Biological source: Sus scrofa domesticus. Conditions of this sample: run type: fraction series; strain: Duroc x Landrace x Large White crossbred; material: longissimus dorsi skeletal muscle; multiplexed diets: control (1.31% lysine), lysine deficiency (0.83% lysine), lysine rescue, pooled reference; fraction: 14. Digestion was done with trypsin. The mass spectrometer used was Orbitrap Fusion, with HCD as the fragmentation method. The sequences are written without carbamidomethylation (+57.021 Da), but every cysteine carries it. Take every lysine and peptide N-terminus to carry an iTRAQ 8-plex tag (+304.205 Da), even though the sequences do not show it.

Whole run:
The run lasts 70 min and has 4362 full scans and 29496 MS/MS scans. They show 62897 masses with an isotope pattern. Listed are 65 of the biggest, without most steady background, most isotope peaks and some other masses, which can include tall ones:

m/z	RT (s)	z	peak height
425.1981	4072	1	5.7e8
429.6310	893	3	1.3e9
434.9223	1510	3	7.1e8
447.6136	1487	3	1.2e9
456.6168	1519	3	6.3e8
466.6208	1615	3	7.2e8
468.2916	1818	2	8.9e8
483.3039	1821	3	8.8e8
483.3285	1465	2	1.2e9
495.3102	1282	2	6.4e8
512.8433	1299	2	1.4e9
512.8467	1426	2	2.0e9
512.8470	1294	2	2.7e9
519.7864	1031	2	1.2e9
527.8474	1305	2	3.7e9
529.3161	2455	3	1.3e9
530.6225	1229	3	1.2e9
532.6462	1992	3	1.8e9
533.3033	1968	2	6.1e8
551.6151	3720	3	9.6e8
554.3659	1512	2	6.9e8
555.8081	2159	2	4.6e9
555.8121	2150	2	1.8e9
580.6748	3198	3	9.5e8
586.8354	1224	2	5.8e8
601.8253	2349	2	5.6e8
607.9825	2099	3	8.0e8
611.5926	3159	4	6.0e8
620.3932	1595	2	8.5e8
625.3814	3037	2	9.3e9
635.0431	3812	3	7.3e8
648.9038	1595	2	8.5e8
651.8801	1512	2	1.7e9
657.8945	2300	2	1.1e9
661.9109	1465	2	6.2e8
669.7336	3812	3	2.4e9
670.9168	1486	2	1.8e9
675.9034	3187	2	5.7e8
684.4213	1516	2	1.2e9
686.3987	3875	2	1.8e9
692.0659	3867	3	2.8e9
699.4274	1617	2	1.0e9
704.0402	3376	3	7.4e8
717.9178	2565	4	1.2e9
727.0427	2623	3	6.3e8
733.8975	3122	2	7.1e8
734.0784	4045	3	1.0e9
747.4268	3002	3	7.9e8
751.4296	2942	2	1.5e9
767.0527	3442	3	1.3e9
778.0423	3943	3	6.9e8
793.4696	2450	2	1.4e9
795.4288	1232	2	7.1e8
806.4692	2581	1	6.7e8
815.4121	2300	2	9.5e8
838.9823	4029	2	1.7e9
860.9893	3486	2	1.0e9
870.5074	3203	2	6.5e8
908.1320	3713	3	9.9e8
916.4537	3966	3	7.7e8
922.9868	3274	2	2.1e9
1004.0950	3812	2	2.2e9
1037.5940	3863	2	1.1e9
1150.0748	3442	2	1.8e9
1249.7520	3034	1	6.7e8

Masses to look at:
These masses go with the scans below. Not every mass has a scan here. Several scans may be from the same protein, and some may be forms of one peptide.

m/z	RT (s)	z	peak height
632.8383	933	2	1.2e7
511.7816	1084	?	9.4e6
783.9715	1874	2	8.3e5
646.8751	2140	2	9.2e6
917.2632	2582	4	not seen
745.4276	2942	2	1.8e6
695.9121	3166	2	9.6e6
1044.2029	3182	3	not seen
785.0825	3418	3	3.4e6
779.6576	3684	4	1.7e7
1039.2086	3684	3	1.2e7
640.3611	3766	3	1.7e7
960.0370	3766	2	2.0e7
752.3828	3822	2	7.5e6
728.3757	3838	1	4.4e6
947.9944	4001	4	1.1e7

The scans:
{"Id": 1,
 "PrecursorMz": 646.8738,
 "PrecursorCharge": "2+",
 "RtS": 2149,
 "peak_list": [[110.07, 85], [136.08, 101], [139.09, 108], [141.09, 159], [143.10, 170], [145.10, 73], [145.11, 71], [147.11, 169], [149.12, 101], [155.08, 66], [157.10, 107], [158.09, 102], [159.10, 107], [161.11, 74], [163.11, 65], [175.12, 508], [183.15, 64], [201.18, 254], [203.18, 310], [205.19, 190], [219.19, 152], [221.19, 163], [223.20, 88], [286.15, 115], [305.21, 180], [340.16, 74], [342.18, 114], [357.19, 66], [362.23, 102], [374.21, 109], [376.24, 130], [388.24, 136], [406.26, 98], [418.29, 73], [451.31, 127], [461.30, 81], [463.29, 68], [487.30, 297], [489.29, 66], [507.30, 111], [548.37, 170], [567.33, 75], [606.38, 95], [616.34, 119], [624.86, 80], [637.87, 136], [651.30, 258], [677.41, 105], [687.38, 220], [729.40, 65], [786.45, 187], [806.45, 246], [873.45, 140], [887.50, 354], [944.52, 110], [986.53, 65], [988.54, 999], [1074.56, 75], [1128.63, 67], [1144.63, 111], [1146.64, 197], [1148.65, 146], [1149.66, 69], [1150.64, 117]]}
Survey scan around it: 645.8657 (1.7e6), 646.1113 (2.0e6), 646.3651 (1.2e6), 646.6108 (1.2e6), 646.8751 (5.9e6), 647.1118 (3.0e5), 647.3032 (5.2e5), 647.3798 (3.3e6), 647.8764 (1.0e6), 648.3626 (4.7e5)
Ion assignments:
y1-NH3 158.09
y1 175.12
y2-NH3 286.15
y3-NH3 357.19
y3 374.21
b1 406.26
y4 487.30
b2-H2O 489.29
b2 507.30
b3 606.38
y5 616.34
prec-H2O^2+ 637.87
b4 677.41
y6 687.38
y7 786.45
b5 806.45
y8 887.50
First choice: TTVAELAQR
Probability: 99%
Next best: none
Source protein: Plectin (A0A8D0NHE9)

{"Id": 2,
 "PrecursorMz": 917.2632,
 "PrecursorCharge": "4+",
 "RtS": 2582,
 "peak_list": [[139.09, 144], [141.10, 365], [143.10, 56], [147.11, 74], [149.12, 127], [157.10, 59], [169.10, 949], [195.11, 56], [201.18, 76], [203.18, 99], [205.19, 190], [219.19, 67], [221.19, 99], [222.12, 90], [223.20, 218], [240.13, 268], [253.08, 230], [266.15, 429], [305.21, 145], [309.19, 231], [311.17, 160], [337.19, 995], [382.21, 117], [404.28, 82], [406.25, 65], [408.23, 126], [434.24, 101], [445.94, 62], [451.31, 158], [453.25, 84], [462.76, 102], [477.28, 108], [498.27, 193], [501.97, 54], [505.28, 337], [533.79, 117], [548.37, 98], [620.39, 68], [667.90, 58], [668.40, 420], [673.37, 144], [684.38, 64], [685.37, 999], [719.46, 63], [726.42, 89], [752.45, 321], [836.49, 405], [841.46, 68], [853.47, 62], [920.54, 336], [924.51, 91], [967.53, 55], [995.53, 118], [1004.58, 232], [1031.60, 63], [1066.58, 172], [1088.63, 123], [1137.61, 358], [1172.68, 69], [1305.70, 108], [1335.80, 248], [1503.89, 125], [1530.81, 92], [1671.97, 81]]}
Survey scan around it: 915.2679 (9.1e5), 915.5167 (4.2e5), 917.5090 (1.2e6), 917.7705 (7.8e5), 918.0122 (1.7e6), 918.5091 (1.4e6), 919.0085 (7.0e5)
Ion assignments:
y4 434.24
y5 505.28
y11 1137.61
First choice: KDLLQPEAAVALLEAQAGTGHIIDPATSAR at M+1
Probability: 55%
Next best: GATDAGTKPLRAQM[+15.9949]GDRILPESPEVK (15%); other (30%)
Source protein: Plectin (A0A8D0NHE9), if the peptide is right

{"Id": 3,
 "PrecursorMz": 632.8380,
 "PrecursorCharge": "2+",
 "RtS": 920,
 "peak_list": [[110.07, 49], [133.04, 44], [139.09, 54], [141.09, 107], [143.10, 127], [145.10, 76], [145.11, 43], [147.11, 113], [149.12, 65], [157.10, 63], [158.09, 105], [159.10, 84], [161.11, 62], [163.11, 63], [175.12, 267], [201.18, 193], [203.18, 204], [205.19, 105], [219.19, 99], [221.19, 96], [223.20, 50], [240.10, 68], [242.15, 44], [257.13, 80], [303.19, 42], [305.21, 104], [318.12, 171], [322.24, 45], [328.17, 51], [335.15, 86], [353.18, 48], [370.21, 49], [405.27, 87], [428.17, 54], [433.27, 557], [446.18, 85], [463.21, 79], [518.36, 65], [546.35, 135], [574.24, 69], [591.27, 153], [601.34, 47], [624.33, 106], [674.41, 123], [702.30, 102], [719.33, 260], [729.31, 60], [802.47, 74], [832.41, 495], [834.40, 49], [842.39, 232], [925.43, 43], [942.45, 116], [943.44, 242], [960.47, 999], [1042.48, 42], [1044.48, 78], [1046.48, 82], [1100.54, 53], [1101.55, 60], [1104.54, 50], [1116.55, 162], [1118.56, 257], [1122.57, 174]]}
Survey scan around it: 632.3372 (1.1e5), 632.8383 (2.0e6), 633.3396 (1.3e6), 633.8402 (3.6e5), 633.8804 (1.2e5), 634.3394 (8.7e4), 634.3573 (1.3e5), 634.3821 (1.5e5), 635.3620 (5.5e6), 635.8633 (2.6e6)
Ion assignments:
immonium C(cam) 133.04
y1-NH3 158.09
y1 175.12
y2-NH3 318.12
y2 335.15
LQQ internal 370.21
a1 405.27
b1 433.27
y3-NH3 446.18
y3 463.21
a2 518.36
b2 546.35
y4-NH3 574.24
y4 591.27
prec-NH3^2+ 624.33
b3 674.41
y5-NH3 702.30
y5 719.33
b4 802.47
y6 832.41
First choice: QLQQQCR
Probability: 99%
Next best: none
Source protein: Plectin (A0A8D0NHE9)

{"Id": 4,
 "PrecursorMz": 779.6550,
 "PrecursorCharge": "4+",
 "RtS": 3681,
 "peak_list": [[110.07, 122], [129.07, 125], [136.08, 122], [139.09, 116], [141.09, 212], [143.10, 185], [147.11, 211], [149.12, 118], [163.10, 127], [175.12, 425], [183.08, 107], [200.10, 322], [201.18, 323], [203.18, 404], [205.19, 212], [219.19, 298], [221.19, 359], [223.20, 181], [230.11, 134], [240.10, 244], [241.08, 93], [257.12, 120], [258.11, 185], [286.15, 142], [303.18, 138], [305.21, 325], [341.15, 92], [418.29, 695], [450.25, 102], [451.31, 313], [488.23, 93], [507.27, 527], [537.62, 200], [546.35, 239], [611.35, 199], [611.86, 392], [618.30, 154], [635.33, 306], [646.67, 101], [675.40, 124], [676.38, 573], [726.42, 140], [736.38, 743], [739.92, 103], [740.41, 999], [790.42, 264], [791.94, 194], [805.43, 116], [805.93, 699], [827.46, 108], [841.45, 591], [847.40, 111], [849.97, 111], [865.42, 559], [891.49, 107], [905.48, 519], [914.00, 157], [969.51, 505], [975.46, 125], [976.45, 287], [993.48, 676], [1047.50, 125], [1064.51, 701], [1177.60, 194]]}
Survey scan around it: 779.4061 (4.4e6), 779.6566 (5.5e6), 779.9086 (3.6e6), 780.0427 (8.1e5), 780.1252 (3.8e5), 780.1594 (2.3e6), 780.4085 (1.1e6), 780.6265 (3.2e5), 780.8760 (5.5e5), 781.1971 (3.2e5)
Ion assignments:
y1 175.12
AQ internal 200.10
TQ internal 230.11
QE-H2O internal 240.10
QQ internal 257.12
QE internal 258.11
y2-NH3 286.15
y2 303.18
b1 418.29
y3 450.25
y8-H2O^2+ 488.23
y4 507.27
b2 546.35
b5^2+ 611.86
y5-NH3 618.30
y5 635.33
b3 675.40
b6^2+ 676.38
y6 736.38
b7^2+ 740.41
b4 790.42
QEDK internal 805.43
b8^2+ 805.93
b9^2+ 841.45
y7-H2O 847.40
y7 865.42
b10^2+ 905.48
b11^2+ 969.51
y8-H2O 975.46
y8-NH3 976.45
y8 993.48
y9-NH3 1047.50
y9 1064.51
y10 1177.60
First choice: LQEDKEQMAQQLAQETQGFQR at M+1
Probability: 99%
Next best: none
Source protein: Plectin (A0A8D0NHE9)

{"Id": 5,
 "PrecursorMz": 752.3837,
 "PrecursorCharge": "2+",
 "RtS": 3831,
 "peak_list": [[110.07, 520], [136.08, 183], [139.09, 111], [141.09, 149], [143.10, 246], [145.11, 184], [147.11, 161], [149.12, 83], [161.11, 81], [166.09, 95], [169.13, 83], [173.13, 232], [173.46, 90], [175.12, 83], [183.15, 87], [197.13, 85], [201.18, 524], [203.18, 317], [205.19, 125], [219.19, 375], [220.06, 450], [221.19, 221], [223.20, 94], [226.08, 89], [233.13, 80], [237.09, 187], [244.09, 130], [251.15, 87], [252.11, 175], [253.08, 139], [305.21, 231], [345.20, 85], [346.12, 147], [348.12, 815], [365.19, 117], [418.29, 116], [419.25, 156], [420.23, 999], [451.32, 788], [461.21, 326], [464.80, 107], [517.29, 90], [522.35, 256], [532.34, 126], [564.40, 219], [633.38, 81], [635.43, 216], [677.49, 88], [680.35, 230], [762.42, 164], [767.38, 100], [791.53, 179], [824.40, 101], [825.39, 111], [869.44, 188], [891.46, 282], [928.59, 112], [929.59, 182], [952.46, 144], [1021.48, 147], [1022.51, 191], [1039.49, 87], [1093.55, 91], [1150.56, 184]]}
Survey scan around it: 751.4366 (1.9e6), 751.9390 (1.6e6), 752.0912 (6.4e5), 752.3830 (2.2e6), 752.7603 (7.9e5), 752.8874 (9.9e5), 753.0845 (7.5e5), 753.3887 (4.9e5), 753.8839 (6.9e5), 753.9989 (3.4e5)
Ion assignments:
immonium Y 136.08
y1 166.09
intact tag 305.21
b1 420.23
b2 517.29
b3 680.35
b4 767.38
b5 824.40
b6 952.46
b7-H2O 1021.48
b7 1039.49
First choice: DPYSGQSVSLF
Probability: 99%
Next best: none
Source protein: Plectin (A0A8D0NHE9)

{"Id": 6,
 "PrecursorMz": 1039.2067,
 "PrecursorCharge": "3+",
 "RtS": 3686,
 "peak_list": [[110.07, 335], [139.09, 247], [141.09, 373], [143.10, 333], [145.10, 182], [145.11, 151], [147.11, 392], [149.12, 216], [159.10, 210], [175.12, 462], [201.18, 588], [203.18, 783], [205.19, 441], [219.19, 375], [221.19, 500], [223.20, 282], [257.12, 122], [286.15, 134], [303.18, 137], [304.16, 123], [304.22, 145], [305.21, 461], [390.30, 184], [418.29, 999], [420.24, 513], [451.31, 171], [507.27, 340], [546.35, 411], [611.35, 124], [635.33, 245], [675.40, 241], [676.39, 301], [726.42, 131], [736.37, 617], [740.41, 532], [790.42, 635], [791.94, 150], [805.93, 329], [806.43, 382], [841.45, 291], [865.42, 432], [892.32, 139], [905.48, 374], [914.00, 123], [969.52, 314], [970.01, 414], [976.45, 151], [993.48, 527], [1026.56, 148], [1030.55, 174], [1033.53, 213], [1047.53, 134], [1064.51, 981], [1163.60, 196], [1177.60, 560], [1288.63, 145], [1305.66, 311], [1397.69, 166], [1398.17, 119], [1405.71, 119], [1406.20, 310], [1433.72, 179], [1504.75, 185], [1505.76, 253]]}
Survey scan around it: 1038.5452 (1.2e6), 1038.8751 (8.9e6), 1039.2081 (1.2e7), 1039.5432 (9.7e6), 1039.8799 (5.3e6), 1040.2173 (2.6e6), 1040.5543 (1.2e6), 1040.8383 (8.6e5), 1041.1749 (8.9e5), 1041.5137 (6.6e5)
Ion assignments:
y1 175.12
QQ internal 257.12
y2-NH3 286.15
y2 303.18
a1 390.30
b1 418.29
y4 507.27
b2 546.35
y5 635.33
b3 675.40
b6^2+ 676.39
y6 736.37
b7^2+ 740.41
b4 790.42
b8^2+ 805.93
b8^2+ 13C 806.43
b9^2+ 841.45
y7 865.42
b10^2+ 905.48
b11^2+ 969.52
b11^2+ 13C 970.01
y8-NH3 976.45
y8 993.48
y9 1064.51
y10 1177.60
y11-NH3 1288.63
y11 1305.66
y12 1433.72
y13 1504.75
y13 13C 1505.76
First choice: LQEDKEQMAQQLAQETQGFQR at M+1
Probability: 99%
Next best: none
Source protein: Plectin (A0A8D0NHE9)

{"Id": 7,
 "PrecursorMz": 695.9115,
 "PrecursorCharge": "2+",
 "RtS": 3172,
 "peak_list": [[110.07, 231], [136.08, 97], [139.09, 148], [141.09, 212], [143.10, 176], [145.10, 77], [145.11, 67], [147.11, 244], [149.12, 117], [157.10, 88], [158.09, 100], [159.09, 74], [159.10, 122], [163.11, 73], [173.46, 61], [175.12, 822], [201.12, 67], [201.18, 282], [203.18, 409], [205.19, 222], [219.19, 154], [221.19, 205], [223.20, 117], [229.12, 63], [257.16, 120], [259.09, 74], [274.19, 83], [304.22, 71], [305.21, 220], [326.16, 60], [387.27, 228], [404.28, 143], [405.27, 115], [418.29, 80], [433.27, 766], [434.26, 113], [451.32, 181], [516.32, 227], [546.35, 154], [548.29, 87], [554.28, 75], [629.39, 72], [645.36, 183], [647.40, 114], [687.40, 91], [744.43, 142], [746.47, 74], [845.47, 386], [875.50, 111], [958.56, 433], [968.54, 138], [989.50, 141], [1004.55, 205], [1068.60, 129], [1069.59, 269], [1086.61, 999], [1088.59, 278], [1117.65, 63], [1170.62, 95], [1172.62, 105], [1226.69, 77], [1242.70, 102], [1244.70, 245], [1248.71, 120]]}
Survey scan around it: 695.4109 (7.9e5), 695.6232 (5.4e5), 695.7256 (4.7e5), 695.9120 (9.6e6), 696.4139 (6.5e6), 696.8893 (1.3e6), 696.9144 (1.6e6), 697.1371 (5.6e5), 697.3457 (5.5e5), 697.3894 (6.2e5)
Ion assignments:
y1-NH3 158.09
y1 175.12
y2-NH3 257.16
y2 274.19
y3 387.27
a1 405.27
b1 433.27
y4 516.32
b2 546.35
b3-H2O 629.39
y5 645.36
b3 647.40
prec-NH3^2+ 687.40
y6 744.43
b4 746.47
y7 845.47
b5 875.50
y8 958.56
b6 1004.55
b7 1117.65
First choice: QITVEELVR
Probability: 99%
Next best: none
Source protein: Plectin (A0A8D0NHE9)

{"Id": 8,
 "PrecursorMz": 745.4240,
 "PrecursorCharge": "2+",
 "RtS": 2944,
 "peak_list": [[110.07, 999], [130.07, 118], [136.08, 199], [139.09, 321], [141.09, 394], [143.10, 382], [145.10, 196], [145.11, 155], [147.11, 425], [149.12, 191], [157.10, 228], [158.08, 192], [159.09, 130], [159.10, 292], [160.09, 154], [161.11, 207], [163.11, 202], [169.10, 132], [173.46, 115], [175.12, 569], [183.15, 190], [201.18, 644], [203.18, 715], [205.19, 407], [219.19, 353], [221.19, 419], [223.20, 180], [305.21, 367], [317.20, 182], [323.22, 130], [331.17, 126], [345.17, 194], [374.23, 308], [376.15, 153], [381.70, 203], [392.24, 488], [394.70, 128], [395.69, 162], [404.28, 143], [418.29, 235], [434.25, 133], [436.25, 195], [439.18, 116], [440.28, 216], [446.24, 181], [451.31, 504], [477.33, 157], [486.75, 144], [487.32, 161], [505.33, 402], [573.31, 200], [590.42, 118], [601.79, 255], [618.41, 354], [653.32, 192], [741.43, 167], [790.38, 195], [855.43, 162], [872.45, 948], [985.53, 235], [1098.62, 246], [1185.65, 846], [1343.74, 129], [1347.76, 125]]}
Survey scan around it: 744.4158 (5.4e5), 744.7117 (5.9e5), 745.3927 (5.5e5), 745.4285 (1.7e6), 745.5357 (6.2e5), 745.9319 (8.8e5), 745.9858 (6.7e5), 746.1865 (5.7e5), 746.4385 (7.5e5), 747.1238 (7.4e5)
Ion assignments:
y1 175.12
y3 317.20
b1 392.24
y4 446.24
a2 477.33
b2-H2O 487.32
b2 505.33
a3 590.42
b3 618.41
y8-NH3 855.43
y8 872.45
y9 985.53
y10 1098.62
First choice: SLLPLSEEAAR
Probability: 99%
Next best: none
Source protein: Plectin (A0A8D0NHE9)

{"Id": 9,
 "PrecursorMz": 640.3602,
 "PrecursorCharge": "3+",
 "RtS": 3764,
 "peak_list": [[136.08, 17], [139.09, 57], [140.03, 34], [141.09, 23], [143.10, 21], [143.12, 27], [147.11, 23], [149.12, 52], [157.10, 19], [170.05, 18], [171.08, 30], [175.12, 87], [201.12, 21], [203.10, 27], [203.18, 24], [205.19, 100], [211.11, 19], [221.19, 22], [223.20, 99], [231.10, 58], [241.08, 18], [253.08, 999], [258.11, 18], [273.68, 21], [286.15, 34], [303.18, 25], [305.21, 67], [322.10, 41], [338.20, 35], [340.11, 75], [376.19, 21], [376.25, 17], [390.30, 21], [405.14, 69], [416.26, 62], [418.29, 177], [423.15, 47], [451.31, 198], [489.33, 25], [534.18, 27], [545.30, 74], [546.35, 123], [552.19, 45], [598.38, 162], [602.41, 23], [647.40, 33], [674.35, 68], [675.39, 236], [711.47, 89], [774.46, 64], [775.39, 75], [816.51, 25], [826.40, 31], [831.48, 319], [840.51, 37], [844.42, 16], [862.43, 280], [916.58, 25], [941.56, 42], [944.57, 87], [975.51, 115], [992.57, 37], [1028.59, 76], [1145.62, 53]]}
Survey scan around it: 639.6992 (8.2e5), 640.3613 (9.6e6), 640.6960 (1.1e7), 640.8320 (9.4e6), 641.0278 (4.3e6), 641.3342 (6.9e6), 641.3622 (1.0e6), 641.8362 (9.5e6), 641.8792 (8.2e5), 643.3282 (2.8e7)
Ion assignments:
y1 175.12
y2-NH3 286.15
y2 303.18
a1 390.30
y3 416.26
b1 418.29
y4 545.30
b2 546.35
a3 647.40
y5 674.35
b3 675.39
b4 774.46
y6 775.39
b5 831.48
y7-H2O 844.42
y7 862.43
a6 916.58
b6 944.57
y8 975.51
y10 1145.62
First choice: LQEVGILSTEELQR
Probability: 99%
Next best: none
Source protein: Plectin (A0A8D0NHE9)

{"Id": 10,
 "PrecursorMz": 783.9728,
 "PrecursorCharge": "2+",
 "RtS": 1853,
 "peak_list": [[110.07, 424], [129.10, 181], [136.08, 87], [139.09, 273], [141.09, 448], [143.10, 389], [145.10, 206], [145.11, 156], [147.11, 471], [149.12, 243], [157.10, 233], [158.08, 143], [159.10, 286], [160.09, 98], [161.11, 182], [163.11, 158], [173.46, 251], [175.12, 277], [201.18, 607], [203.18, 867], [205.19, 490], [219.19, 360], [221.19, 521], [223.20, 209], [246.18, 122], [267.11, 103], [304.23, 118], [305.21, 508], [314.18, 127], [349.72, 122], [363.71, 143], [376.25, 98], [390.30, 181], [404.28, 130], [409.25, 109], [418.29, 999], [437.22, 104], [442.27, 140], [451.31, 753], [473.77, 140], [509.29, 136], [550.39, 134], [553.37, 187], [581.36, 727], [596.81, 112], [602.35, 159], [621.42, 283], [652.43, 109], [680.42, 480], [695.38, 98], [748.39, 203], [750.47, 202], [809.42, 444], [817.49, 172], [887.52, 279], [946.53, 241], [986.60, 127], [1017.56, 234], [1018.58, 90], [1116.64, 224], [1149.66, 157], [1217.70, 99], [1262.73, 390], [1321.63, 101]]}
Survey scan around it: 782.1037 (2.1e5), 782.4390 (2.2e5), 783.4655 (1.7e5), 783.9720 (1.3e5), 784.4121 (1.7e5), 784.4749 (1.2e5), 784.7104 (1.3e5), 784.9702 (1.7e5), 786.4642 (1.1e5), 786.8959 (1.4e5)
Ion assignments:
immonium H 110.07
immonium Y 136.08
a1 390.30
b4^2+ 409.25
b1 418.29
y1 451.31
b5^2+ 473.77
b6^2+ 509.29
y2 550.39
a2 553.37
b2 581.36
y3 621.42
a3 652.43
b3 680.42
y4 750.47
b4 817.49
y5 887.52
b5 946.53
y6 986.60
b6 1017.56
b7 1116.64
y7 1149.66
First choice: LYVHEAVK
Probability: 99%
Next best: none
Source protein: Plectin (A0A8D0NHE9)

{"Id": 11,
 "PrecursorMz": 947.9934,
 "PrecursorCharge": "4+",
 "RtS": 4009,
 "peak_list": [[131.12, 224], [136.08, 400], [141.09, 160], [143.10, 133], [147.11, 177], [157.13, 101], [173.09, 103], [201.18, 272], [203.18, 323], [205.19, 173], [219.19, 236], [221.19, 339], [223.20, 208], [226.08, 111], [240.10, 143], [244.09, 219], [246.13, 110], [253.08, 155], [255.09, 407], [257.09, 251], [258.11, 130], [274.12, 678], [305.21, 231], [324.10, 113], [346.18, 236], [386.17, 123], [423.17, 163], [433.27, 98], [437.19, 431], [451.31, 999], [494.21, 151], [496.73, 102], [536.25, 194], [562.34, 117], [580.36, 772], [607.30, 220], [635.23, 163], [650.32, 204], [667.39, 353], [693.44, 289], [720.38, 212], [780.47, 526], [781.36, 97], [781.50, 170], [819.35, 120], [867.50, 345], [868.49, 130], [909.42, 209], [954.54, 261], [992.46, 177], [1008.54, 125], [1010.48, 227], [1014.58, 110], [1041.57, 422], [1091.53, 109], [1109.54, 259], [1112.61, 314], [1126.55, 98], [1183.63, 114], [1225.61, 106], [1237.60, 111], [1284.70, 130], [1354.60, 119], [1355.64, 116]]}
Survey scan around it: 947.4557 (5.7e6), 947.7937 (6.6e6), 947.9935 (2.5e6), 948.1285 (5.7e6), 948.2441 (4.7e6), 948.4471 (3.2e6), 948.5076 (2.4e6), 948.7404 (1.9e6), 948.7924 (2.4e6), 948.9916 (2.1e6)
Ion assignments:
QQE internal 386.17
y1 451.31
y2-H2O 562.34
y2 580.36
b3 650.32
y3 667.39
y4 780.47
b5 909.42
b6-H2O 992.46
b6 1010.48
y6 1014.58
b7-H2O 1091.53
b7 1109.54
b8 1237.60
First choice: SEEMQTVQQEQLLQETQALQQSFLSEK
Probability: 90%
Next best: none
Source protein: Plectin (A0A8D0NHE9)

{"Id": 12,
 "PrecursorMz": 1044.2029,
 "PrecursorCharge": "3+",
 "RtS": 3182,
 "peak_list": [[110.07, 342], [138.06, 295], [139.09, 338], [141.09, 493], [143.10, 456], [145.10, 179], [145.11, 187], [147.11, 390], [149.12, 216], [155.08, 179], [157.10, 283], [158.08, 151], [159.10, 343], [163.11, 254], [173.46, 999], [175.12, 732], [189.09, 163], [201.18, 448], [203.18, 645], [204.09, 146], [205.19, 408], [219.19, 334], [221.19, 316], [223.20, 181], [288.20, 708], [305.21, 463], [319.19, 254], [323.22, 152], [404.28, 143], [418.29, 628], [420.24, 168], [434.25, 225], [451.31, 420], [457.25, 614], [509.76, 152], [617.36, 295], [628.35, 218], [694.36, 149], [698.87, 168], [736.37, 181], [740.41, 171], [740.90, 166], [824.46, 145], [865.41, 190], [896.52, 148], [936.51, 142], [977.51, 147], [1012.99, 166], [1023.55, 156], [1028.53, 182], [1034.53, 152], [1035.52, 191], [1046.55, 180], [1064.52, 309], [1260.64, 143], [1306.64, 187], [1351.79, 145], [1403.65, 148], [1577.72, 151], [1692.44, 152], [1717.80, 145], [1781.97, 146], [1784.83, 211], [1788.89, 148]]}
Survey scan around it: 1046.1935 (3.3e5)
Ion assignments:
y1 175.12
b1 418.29
y6 736.37
b7^2+ 740.41
y7 865.41
b11^2+ 977.51
y9 1064.52
b6 1351.79
First choice: LQEDKEQM[+15.9949]AQQLAQETQGFQR
Probability: 75%
Next best: other (25%)
Source protein: Plectin (A0A8D0NHE9), if the peptide is right

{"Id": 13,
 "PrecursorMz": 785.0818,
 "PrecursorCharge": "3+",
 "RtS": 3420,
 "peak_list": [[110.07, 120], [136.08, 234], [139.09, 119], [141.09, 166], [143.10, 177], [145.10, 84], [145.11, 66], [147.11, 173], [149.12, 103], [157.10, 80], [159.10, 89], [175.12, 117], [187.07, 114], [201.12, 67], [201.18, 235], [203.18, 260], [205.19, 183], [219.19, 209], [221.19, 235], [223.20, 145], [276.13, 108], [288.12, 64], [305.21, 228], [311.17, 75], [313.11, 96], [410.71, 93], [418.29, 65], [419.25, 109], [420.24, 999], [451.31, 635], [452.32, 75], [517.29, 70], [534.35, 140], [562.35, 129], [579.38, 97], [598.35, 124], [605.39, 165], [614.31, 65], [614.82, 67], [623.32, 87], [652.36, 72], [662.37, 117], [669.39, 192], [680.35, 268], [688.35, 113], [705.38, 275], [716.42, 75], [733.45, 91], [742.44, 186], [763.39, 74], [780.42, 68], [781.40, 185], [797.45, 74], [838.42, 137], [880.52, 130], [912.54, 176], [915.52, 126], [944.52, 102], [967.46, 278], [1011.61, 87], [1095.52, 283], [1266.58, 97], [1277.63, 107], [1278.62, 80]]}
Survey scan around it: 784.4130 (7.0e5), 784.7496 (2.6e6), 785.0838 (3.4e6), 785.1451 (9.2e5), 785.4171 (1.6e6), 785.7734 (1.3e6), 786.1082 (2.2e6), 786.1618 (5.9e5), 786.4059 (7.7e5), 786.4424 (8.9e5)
Ion assignments:
immonium Y 136.08
GE internal 187.07
IS internal 201.12
FQ internal 276.13
TGE internal 288.12
b1 420.24
y1 451.31
b2 517.29
y2-CH4SO 534.35
y2 598.35
y3-CH4SO 605.39
a3 652.36
y3 669.39
b3 680.35
y4-CH4SO 733.45
b4-H2O 763.39
y4-NH3 780.42
b4 781.40
y4 797.45
b5 838.42
y5-CH4SO 880.52
y5 944.52
b6 967.46
b7 1095.52
b9-H2O 1277.63
b9-NH3 1278.62
First choice: DPYTGEQISLFQAM[+15.9949]K at M+1
Probability: 99%
Next best: none
Source protein: Plectin (A0A8D0NHE9)

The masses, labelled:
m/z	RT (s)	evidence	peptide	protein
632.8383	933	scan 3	QLQQQCR	Plectin (A0A8D0NHE9)
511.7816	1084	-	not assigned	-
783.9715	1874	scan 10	LYVHEAVK	Plectin (A0A8D0NHE9)
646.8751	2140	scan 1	TTVAELAQR	Plectin (A0A8D0NHE9)
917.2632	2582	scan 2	KDLLQPEAAVALLEAQAGTGHIIDPATSAR at M+1 (uncertain)	Plectin (A0A8D0NHE9), if the peptide is right
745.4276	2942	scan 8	SLLPLSEEAAR	Plectin (A0A8D0NHE9)
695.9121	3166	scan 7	QITVEELVR	Plectin (A0A8D0NHE9)
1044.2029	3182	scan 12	LQEDKEQM[+15.9949]AQQLAQETQGFQR (uncertain)	Plectin (A0A8D0NHE9), if the peptide is right
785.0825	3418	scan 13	DPYTGEQISLFQAM[+15.9949]K at M+1	Plectin (A0A8D0NHE9)
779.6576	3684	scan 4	LQEDKEQMAQQLAQETQGFQR at M+1	Plectin (A0A8D0NHE9)
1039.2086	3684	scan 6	LQEDKEQMAQQLAQETQGFQR at M+1	Plectin (A0A8D0NHE9)
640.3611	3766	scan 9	LQEVGILSTEELQR	Plectin (A0A8D0NHE9)
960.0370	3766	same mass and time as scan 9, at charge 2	LQEVGILSTEELQR	Plectin (A0A8D0NHE9)
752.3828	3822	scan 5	DPYSGQSVSLF	Plectin (A0A8D0NHE9)
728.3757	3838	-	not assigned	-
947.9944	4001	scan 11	SEEMQTVQQEQLLQETQALQQSFLSEK	Plectin (A0A8D0NHE9)

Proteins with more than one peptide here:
- Scans 1, 3, 4, 5, 6, 7, 8, 9, 10, 11 and 13: 10 peptides of Plectin (A0A8D0NHE9). These scans cover residues 3108-3128, 3235-3261, 3420-3433, 3439-3447, 3541-3555, 3866-3876, 3953-3959, 3967-3977, 4166-4173 and 4650-4658 of its 5470 residues. Scans 2 and 12 may belong here too.